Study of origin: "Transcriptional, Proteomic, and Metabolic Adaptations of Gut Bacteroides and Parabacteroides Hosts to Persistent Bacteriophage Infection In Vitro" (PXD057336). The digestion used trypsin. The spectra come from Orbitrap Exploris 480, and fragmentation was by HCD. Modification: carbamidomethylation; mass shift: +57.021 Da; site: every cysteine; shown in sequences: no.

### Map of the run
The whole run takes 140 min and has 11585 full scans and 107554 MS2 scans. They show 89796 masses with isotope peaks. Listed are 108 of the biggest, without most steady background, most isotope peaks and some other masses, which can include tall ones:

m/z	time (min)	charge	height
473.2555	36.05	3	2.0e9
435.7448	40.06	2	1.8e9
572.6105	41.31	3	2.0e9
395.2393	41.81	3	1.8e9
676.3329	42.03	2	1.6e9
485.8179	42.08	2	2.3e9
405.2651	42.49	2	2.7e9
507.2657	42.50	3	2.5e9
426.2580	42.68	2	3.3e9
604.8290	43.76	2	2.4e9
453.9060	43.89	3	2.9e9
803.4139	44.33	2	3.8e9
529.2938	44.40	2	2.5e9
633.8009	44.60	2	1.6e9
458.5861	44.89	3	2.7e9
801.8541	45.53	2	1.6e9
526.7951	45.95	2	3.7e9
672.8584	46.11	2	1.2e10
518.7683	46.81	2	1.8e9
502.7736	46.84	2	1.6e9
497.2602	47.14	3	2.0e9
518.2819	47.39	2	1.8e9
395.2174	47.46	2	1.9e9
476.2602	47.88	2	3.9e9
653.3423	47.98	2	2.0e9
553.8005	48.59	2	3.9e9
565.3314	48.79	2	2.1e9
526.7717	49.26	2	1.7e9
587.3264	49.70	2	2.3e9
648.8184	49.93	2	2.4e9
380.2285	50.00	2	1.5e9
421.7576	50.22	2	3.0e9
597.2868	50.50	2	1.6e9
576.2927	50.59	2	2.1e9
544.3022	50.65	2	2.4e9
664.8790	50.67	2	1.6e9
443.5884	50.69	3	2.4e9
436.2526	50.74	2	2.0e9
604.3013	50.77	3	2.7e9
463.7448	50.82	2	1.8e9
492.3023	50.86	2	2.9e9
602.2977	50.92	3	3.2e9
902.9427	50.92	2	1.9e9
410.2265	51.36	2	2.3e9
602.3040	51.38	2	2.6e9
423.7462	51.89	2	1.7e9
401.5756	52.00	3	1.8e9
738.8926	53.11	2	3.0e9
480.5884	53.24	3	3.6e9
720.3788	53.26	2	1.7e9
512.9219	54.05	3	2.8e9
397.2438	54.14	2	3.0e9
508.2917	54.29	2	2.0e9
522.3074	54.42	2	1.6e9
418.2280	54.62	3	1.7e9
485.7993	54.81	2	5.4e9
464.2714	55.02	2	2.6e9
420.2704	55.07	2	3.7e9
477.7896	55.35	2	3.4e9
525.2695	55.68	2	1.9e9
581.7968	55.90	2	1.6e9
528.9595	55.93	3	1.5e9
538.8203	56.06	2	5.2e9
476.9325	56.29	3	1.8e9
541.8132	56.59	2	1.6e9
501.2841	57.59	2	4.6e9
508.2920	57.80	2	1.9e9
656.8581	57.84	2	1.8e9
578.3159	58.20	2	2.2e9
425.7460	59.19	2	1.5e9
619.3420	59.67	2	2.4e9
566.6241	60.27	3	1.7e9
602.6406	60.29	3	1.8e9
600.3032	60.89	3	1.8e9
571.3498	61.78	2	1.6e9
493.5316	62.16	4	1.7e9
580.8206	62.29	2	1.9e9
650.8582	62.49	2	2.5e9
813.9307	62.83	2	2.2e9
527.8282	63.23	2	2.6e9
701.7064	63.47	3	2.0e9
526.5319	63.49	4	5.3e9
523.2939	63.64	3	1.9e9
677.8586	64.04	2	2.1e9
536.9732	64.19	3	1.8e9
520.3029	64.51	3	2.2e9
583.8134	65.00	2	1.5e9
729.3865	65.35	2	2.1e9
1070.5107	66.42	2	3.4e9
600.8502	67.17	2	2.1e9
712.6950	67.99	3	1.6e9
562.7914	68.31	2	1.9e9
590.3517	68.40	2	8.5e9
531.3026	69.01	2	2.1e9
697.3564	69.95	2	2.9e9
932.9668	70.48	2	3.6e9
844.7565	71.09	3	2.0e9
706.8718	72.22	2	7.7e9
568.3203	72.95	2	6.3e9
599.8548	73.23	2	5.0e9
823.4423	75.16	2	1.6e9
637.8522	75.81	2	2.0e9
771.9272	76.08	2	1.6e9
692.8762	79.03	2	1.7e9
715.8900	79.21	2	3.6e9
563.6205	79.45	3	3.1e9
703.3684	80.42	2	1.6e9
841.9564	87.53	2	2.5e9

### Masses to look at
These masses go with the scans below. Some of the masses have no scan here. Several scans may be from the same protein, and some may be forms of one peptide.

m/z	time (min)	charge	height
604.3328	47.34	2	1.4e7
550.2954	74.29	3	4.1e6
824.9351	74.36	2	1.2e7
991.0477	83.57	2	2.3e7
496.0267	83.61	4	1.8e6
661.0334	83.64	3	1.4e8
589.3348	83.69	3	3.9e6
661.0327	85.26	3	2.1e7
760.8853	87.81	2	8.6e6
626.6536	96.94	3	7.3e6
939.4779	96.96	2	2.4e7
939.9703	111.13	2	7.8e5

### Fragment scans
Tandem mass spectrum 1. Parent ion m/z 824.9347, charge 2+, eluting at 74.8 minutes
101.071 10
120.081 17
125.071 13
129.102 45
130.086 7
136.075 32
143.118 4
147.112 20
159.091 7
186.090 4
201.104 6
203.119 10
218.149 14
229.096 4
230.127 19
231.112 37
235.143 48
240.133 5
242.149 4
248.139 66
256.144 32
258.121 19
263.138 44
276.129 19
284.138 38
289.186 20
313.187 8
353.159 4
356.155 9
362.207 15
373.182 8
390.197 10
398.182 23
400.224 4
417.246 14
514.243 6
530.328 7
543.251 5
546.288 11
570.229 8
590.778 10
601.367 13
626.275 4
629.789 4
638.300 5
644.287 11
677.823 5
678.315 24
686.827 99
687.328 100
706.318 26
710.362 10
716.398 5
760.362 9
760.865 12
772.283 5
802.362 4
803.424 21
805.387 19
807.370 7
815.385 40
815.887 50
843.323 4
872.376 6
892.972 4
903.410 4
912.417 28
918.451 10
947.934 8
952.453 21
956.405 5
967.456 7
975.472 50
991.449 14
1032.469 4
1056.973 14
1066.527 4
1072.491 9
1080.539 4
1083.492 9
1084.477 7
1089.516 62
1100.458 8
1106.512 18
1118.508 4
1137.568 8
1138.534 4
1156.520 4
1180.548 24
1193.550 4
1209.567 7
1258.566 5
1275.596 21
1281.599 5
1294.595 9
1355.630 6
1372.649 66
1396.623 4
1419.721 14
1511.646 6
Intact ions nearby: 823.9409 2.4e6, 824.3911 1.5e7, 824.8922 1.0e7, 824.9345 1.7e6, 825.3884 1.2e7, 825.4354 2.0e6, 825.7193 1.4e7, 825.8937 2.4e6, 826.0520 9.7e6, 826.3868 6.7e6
Proposed peptides:
- KTPLELGFMQVEKE 90%
Peak assignments: 120.081 -> immonium F, 1419.721 -> y12, 101.071 -> immonium Q, 710.362 -> y12 2+, 967.456 -> y8, 1080.539 -> y9
Likely also present: YVVMSAPSKDDTPMFVCGVNEK [z=3] - 147.112 -> y1, 263.138 -> b2, 362.207 -> b3, 390.197 -> y3, 546.288 -> y5, 706.318 -> y6, 805.387 -> y7, 952.453 -> y8, 1083.492 -> y9, 1180.548 -> y10, 1193.550 -> b11, 1281.599 -> y11, 1294.595 -> b12, 1396.623 -> y12, 1511.646 -> y13

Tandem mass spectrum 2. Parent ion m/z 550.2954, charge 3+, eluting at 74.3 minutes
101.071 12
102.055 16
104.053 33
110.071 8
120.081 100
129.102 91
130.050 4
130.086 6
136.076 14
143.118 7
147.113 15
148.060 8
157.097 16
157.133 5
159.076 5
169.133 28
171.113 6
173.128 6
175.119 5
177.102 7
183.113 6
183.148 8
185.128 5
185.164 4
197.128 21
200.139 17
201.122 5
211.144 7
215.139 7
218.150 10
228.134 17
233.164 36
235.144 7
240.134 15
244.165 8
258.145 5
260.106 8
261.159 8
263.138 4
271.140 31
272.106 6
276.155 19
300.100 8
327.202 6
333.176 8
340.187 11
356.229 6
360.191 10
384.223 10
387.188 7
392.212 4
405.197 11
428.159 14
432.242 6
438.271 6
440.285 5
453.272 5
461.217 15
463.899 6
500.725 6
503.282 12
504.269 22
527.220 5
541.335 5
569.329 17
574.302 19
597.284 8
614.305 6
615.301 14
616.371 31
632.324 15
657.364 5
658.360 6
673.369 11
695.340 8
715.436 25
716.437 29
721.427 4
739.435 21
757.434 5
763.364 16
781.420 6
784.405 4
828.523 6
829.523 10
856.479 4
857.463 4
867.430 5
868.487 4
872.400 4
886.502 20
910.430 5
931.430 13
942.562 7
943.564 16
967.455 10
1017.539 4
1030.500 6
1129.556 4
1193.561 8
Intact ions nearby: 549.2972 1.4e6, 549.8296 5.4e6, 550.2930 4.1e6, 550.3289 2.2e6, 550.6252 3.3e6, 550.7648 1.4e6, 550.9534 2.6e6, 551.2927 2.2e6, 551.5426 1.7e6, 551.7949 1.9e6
Proposed peptides:
- KTPLELGFMQVEKE 90%
Peak assignments: 120.081 -> immonium F, 104.053 -> immonium M, 504.269 -> y4, 739.435 -> b7, 886.502 -> b8, 276.155 -> y2, 569.329 -> b5, 102.055 -> immonium E, 763.364 -> y6, 632.324 -> y5, 615.301 -> y5-NH3, 101.071 -> immonium Q, 340.187 -> internal PLE, 405.197 -> y3, 967.455 -> y8, 148.060 -> y1, 387.188 -> y3-H2O, 327.202 -> b3, 440.285 -> b4, 453.272 -> internal PLEL, 910.430 -> y7, 541.335 -> a5, 657.364 -> internal PLELGF, 258.145 -> y2-H2O, 130.050 -> y1-H2O, 1017.539 -> b9, 868.487 -> b8-H2O, 721.427 -> b7-H2O
Likely also present: GVNLVLAVDAK [z=2] - 147.113 -> y1, 157.097 -> b2, 218.150 -> y2, 271.140 -> b3, 333.176 -> y3, 384.223 -> b4, 432.242 -> y4, 503.282 -> y5, 715.436 -> y7, 828.523 -> y8, 942.562 -> y9

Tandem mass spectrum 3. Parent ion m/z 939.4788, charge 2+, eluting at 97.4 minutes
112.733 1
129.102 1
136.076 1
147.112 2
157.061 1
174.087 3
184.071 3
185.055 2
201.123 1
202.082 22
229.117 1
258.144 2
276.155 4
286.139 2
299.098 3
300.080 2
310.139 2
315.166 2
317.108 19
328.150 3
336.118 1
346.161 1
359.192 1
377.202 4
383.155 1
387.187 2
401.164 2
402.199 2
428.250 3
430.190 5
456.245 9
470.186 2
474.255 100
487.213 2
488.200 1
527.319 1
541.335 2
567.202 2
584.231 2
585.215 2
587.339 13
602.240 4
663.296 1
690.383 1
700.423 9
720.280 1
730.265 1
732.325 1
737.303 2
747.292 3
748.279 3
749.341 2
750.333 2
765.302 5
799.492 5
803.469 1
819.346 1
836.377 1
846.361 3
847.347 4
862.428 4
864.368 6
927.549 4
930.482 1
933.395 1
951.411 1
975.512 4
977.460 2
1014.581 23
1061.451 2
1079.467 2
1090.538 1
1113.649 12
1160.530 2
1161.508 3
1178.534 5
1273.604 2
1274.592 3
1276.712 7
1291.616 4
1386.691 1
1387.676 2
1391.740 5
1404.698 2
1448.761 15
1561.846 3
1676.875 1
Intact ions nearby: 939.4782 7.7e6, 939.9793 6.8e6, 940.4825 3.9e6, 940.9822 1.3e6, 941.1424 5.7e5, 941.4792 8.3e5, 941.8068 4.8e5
Proposed peptides:
- NSDLGDYVSQVLIPTEK 99%
Peak assignments: 474.255 -> y4, 1014.581 -> y9, 202.082 -> b2, 317.108 -> b3, 1448.761 -> y13, 587.339 -> y5, 1113.649 -> y10, 456.245 -> y4-H2O, 700.423 -> y6, 1276.712 -> y11, 864.368 -> b8, 765.302 -> b7, 1178.534 -> b11, 799.492 -> y7, 430.190 -> b4, 1391.740 -> y12, 602.240 -> b6, 276.155 -> y2, 1291.616 -> b12, 927.549 -> y8, 847.347 -> b8-NH3, 377.202 -> y3, 748.279 -> b7-NH3, 428.250 -> internal SQVL, 184.071 -> b2-H2O, 174.087 -> a2, 1561.846 -> y14, 299.098 -> b3-H2O, 747.292 -> b7-H2O, 328.150 -> internal PTE, 1161.508 -> b11-NH3, 1274.592 -> b12-NH3, 846.361 -> b8-H2O, 584.231 -> b6-H2O, 258.144 -> y2-H2O, 147.112 -> y1, 185.055 -> b2-NH3, 310.139 -> internal PTE-H2O, 1387.676 -> b13-NH3, 1404.698 -> b13, 487.213 -> b5, 1079.467 -> b10, 315.166 -> internal VSQ, 1160.530 -> b11-H2O, 1273.604 -> b12-H2O, 585.215 -> b6-NH3, 401.164 -> internal DLGD, 286.139 -> internal DLG, 470.186 -> b5-NH3, 300.080 -> b3-NH3, 402.199 -> a4, 1061.451 -> b10-H2O, 129.102 -> y1-H2O, 1676.875 -> y15, 1386.691 -> b13-H2O, 836.377 -> a8, 359.192 -> y3-H2O, 229.117 -> internal DL, 136.076 -> immonium Y, 201.123 -> internal DL-CO, 951.411 -> b9, 336.118 -> internal GDY, 933.395 -> b9-H2O

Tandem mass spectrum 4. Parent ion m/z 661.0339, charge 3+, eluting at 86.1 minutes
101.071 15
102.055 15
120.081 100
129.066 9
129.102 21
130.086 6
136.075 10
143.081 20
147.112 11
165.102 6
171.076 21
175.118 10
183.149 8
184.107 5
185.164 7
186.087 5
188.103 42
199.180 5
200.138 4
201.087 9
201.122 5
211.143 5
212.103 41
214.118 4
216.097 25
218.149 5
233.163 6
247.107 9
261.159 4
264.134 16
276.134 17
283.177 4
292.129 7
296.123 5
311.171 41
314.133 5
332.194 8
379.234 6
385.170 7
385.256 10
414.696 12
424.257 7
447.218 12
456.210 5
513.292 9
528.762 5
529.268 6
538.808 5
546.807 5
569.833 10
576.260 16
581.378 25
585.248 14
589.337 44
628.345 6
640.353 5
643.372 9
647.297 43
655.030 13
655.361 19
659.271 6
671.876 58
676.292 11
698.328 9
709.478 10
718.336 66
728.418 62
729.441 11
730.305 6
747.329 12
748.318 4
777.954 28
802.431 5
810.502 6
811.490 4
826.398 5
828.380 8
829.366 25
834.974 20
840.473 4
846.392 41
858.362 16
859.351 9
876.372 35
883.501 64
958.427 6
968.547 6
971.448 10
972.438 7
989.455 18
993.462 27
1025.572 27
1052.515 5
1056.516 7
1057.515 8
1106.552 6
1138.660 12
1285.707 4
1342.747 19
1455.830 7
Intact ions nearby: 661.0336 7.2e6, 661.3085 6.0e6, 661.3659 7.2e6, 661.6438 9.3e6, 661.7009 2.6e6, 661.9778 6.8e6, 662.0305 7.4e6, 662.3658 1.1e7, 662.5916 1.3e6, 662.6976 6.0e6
Proposed peptides:
- NTPNVIGFLGGSDKPVPLR 99%
Peak assignments: 120.081 -> immonium F, 883.501 -> y17 2+, 728.418 -> y14 2+, 671.876 -> y13 2+, 589.337 -> y17 3+, 188.103 -> a2, 311.171 -> internal PNV, 777.954 -> y15 2+, 1025.572 -> y10, 581.378 -> y5, 216.097 -> b2, 834.974 -> y16 2+, 655.361 -> p-NH3 3+, 1342.747 -> y13, 655.030 -> p-H2O 3+, 1138.660 -> y11, 175.118 -> y1, 709.478 -> y6, 385.256 -> y3, 569.833 -> y11 2+, 643.372 -> y12 2+, 513.292 -> y10 2+, 1455.830 -> y14, 424.257 -> internal PNVI, 968.547 -> y9, 628.345 -> internal PNVIGF, 296.123 -> b3-NH3
Likely also present: QYPSEAAELFQAAEDNAK [z=3] - 147.112 -> y1, 218.149 -> y2, 292.129 -> b2, 332.194 -> y3, 447.218 -> y4, 576.260 -> y5, 647.297 -> y6, 676.292 -> b6, 718.336 -> y7, 747.329 -> b7, 846.392 -> y8, 876.372 -> b8, 989.455 -> b9, 993.462 -> y9, 1106.552 -> y10

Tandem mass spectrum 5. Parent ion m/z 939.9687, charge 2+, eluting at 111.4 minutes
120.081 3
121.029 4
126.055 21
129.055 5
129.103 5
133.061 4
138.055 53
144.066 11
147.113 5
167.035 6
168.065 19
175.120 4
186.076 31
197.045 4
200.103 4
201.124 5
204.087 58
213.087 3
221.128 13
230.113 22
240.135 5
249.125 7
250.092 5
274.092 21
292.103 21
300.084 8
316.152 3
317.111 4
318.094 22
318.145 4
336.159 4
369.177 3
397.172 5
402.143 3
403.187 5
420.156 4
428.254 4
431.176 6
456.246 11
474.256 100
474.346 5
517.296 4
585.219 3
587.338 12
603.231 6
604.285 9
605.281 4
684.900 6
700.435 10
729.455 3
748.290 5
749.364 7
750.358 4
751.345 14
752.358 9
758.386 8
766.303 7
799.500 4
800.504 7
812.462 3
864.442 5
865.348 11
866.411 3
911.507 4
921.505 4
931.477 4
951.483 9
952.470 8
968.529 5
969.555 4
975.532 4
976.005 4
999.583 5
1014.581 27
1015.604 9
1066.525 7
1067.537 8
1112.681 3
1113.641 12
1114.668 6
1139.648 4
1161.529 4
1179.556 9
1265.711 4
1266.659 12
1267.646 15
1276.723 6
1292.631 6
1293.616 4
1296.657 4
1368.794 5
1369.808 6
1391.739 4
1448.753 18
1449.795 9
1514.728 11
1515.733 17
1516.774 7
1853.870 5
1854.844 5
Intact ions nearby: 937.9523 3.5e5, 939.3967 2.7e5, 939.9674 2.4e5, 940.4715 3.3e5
Compared with scan 3, the neutral mass is about 0.98 Da heavier. Recurring here: that scan's y5, y6, y7, y9, y10, y11, y12 and y13. Moved by the same mass: that scan's b3 to 318.094, b4 to 431.176, b6 to 603.231, b8 to 865.348.
Proposed peptides:
- N(deam)SDLGDYVSQVLIPTEK 98%
Peak assignments: 474.256 -> y4, 1014.581 -> y9, 318.094 -> b3, 1448.753 -> y13, 587.338 -> y5, 1113.641 -> y10, 456.246 -> y4-H2O, 865.348 -> b8, 700.435 -> y6, 300.084 -> b3-H2O, 766.303 -> b7, 1276.723 -> y11, 431.176 -> b4, 603.231 -> b6, 748.290 -> b7-H2O, 147.113 -> y1, 129.103 -> y1-H2O, 1391.739 -> y12, 1161.529 -> b11-H2O, 428.254 -> internal SQVL, 799.500 -> y7, 316.152 -> internal SDL, 585.219 -> b6-H2O

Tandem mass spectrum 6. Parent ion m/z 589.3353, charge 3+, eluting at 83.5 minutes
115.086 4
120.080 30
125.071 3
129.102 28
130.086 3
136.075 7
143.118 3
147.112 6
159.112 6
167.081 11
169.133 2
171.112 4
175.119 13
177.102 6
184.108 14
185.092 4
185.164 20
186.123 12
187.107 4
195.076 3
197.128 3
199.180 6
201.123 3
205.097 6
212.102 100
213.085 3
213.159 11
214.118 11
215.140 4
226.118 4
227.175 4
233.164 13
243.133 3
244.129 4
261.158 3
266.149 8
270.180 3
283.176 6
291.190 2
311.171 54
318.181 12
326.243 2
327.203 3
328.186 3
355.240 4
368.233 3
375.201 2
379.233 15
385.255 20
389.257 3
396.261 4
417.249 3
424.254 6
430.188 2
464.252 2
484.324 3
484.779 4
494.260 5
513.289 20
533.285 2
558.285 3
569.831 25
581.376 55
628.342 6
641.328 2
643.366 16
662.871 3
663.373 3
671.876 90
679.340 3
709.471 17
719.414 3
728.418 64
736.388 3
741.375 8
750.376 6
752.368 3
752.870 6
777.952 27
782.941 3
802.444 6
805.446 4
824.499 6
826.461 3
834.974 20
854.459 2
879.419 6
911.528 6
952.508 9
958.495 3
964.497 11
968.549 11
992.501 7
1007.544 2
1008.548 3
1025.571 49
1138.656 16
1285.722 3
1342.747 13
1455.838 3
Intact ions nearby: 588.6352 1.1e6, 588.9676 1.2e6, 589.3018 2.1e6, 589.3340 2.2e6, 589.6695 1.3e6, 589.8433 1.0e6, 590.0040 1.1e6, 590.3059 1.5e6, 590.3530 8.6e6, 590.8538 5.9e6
Relative to scan 4, the neutral mass is about 215.10 Da lighter. Recurring here: that scan's y11 2+, y12 2+, y13, y13 2+, y14, y14 2+, y15 2+ and y16 2+.
Proposed peptides:
- PNVIGFLGGSDKPVPLR 99%
Peak assignments: 212.102 -> b2, 671.876 -> y13 2+, 728.418 -> y14 2+, 581.376 -> y5, 311.171 -> b3, 1025.571 -> y10, 120.080 -> immonium F, 777.952 -> y15 2+, 569.831 -> y11 2+, 834.974 -> y16 2+, 385.255 -> y3, 513.289 -> y10 2+, 185.164 -> internal VI-CO, 709.471 -> y6, 643.366 -> y12 2+, 1138.656 -> y11, 184.108 -> a2, 175.119 -> y1, 1342.747 -> y13, 233.164 -> internal FL-CO, 318.181 -> internal IGF, 186.123 -> internal NV-CO, 968.549 -> y9, 214.118 -> internal NV, 213.159 -> internal VI, 177.102 -> internal GF-CO, 205.097 -> internal GF, 283.176 -> a3, 824.499 -> y7, 628.342 -> b6, 911.528 -> y8, 424.254 -> b4, 396.261 -> a4, 484.779 -> y9 2+, 171.112 -> internal IG, 244.129 -> internal DK, 355.240 -> y6 2+, 261.158 -> internal FL, 143.118 -> internal IG-CO, 270.180 -> internal VIG, 1285.722 -> y12, 1455.838 -> y14, 417.249 -> internal VIGF, 663.373 -> y13-H2O 2+ M+1, 662.871 -> y13-H2O 2+, 826.461 -> y16-NH3 2+, 484.324 -> y4, 1008.548 -> y10-NH3, 195.076 -> b2-NH3, 719.414 -> y14-H2O 2+, 197.128 -> internal PV, 327.203 -> internal NVI, 464.252 -> b5-NH3, 375.201 -> internal GFLG, 291.190 -> y5 2+, 169.133 -> internal PV-CO

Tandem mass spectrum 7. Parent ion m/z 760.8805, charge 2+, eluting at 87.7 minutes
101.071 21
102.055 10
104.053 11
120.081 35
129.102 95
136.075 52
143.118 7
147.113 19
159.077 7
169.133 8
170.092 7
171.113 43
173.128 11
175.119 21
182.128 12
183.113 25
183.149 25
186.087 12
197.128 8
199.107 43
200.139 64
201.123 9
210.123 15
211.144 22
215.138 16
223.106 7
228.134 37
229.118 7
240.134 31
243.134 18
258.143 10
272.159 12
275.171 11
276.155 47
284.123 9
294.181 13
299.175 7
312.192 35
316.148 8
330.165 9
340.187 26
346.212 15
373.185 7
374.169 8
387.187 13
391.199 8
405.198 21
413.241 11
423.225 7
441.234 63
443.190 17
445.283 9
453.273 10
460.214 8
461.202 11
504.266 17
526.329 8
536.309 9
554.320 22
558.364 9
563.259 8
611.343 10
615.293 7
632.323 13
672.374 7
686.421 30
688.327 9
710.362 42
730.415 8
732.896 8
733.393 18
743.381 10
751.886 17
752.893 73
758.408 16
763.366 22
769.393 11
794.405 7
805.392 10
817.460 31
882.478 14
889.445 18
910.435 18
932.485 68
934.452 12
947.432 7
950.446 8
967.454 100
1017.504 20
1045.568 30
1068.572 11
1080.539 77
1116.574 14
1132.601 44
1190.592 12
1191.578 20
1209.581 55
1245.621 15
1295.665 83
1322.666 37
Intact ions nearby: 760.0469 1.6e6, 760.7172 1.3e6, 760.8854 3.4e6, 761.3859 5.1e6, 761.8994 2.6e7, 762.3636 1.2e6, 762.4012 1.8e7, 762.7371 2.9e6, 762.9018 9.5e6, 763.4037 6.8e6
Against scan 1, this peptide measures about 128.11 Da lighter. The peaks in common include scan 1's y8, y9 and y12 2+.
Proposed peptides:
- TPLELGFMQVEKE 90%
Peak assignments: 967.454 -> y8, 1080.539 -> y9, 200.139 -> internal QV-CO, 441.234 -> b4, 1209.581 -> y10, 276.155 -> y2, 171.113 -> a2, 199.107 -> b2, 710.362 -> y12 2+, 228.134 -> internal QV, 1322.666 -> y11, 312.192 -> b3, 120.081 -> immonium F, 340.187 -> internal PLE, 183.149 -> internal PL-CO, 554.320 -> b5, 763.366 -> y6, 211.144 -> internal PL, 405.198 -> y3, 101.071 -> immonium Q, 1017.504 -> b9, 1191.578 -> y10-H2O, 243.134 -> internal LE, 910.435 -> y7, 889.445 -> b8, 751.886 -> p-H2O 2+, 504.266 -> y4, 758.408 -> b7, 215.138 -> internal LE-CO, 1245.621 -> b11, 1116.574 -> b10, 294.181 -> b3-H2O, 387.187 -> y3-H2O, 632.323 -> y5, 104.053 -> immonium M, 413.241 -> a4, 453.273 -> internal PLEL, 611.343 -> b6, 258.143 -> y2-H2O, 102.055 -> immonium E, 201.123 -> internal VE-CO, 536.309 -> b5-H2O, 730.415 -> a7, 615.293 -> y5-NH3, 229.118 -> internal VE, 373.185 -> y6-H2O 2+, 423.225 -> b4-H2O
Likely also present: TGIYYTDPADLSVIQETVHR [z=3] - 159.077 -> b2, 175.119 -> y1, 272.159 -> b3, 769.393 -> y6, 882.478 -> y7, 1068.572 -> y9

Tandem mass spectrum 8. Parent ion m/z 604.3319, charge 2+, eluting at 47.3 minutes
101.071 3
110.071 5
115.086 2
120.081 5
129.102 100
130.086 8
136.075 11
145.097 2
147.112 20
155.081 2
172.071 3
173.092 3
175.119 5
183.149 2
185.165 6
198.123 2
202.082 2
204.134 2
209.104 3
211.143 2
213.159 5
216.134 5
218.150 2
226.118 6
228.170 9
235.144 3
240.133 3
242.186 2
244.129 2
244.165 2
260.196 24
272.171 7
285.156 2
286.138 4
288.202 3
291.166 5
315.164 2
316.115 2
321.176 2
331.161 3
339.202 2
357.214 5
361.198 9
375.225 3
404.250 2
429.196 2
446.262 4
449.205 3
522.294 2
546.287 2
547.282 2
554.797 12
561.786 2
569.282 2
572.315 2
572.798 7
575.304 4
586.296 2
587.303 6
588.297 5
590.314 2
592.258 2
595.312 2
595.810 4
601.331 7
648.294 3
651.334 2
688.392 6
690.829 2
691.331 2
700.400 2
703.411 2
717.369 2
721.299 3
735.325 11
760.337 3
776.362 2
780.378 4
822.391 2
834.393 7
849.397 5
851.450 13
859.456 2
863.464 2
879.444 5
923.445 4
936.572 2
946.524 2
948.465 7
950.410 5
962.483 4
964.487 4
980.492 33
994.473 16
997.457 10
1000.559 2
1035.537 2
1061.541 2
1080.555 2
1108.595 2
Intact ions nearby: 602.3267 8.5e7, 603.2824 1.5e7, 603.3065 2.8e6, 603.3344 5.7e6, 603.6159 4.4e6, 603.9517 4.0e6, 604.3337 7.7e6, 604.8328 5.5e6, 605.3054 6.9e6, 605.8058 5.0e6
Proposed peptides:
- VKEYLEADIK 75%
- VKEYLEADLK 25%
Leucine and isoleucine cannot be told apart here.
Peak assignments (first sequence): 129.102 -> y1-H2O, 980.492 -> y8, 260.196 -> y2, 147.112 -> y1, 851.450 -> y7, 554.797 -> y9 2+, 136.075 -> immonium Y, 228.170 -> b2, 130.086 -> y1-NH3, 948.465 -> b8, 688.392 -> y6, 357.214 -> b3, 575.304 -> y5, 962.483 -> y8-H2O, 446.262 -> y4, 375.225 -> y3, 242.186 -> y2-H2O, 429.196 -> internal LEAD, 1108.595 -> y9, 1061.541 -> b9, 546.287 -> y9-NH3 2+, 316.115 -> internal EAD, 211.143 -> b2-NH3, 339.202 -> b3-H2O
Likely also present: SKDVEEFDIK [z=2] - 216.134 -> b2, 331.161 -> b3, 522.294 -> y4, 651.334 -> y5, 780.378 -> y6, 879.444 -> y7, 950.410 -> b8, 994.473 -> y8

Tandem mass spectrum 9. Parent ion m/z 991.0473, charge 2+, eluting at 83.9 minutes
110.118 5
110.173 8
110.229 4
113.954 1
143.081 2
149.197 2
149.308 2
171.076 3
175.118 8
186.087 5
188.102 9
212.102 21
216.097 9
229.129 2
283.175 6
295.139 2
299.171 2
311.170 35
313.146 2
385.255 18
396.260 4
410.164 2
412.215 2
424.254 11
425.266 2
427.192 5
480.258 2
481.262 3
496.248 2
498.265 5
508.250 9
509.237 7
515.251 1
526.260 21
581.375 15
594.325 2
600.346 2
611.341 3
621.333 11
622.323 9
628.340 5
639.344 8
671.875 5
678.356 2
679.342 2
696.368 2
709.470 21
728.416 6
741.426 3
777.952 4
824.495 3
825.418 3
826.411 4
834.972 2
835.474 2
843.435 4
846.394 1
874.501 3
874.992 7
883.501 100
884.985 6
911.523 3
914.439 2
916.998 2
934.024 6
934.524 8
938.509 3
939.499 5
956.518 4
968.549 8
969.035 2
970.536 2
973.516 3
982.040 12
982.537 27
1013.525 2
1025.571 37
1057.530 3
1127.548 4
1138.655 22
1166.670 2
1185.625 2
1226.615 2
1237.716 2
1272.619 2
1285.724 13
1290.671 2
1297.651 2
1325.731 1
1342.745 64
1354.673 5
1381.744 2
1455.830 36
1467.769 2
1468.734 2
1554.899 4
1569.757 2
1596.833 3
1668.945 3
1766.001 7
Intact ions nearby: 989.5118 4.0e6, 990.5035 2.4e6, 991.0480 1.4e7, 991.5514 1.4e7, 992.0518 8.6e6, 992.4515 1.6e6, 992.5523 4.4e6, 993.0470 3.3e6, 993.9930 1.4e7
Same neutral mass as scan 4, at another charge, but 2 min earlier. Shared peaks include that scan's y11, y13, y13 2+, y14, y14 2+, y15 2+, y16 2+ and y17 2+.
Proposed peptides:
- NTPNVIGFLGGSDKPVPLR 99%
Peak assignments: 883.501 -> y17 2+, 1342.745 -> y13, 1025.571 -> y10, 1455.830 -> y14, 311.170 -> internal PNV, 982.537 -> p-NH3 2+, 1138.655 -> y11, 212.102 -> internal PN, 526.260 -> b5, 709.470 -> y6, 385.255 -> y3, 581.375 -> y5, 1285.724 -> y12, 982.040 -> p-H2O 2+, 424.254 -> internal PNVI, 621.333 -> b6-H2O, 188.102 -> a2, 216.097 -> b2, 622.323 -> b6-NH3, 508.250 -> b5-H2O, 968.549 -> y9, 639.344 -> b6, 175.118 -> y1, 934.524 -> y18 2+ M+1, 509.237 -> b5-NH3, 1766.001 -> y17, 874.992 -> y17-NH3 2+, 728.416 -> y14 2+, 934.024 -> y18 2+, 628.340 -> internal PNVIGF, 498.265 -> a5, 939.499 -> b9-NH3, 427.192 -> b4, 671.875 -> y13 2+, 956.518 -> b9, 826.411 -> b8-NH3, 1554.899 -> y15, 843.435 -> b8, 777.952 -> y15 2+, 911.523 -> y8, 1596.833 -> b16, 1668.945 -> y16, 874.501 -> y17-H2O 2+, 825.418 -> b8-H2O, 938.509 -> b9-H2O, 824.495 -> y7, 696.368 -> b7, 679.342 -> b7-NH3, 678.356 -> b7-H2O, 412.215 -> internal TPNV, 1272.619 -> b13, 410.164 -> b4-NH3, 295.139 -> b3-H2O, 835.474 -> y16 2+ M+1, 313.146 -> b3, 834.972 -> y16 2+

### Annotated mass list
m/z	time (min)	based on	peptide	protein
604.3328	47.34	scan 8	VKEYLEADIK (I or L uncertain)	nusG
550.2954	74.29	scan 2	KTPLELGFMQVEKE	nusG
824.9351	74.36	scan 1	KTPLELGFMQVEKE	nusG
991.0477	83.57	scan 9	NTPNVIGFLGGSDKPVPLR	nusG
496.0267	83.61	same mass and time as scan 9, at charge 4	NTPNVIGFLGGSDKPVPLR	nusG
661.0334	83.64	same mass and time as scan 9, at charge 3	NTPNVIGFLGGSDKPVPLR	nusG
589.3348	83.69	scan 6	PNVIGFLGGSDKPVPLR	nusG
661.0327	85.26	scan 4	NTPNVIGFLGGSDKPVPLR	nusG
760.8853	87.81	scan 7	TPLELGFMQVEKE	nusG
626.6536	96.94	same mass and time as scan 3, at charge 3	NSDLGDYVSQVLIPTEK	nusG
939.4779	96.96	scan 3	NSDLGDYVSQVLIPTEK	nusG
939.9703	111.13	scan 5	N(deam)SDLGDYVSQVLIPTEK	nusG

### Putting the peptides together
- Scans 1, 2, 3, 4, 5, 6, 7, 8 and 9: 6 peptides of Transcription termination/antitermination protein NusG (nusG, A0A3E4L201, Bacteroides intestinalis). These scans cover residues 21-47, 84-102 and 167-180 of its 180 residues.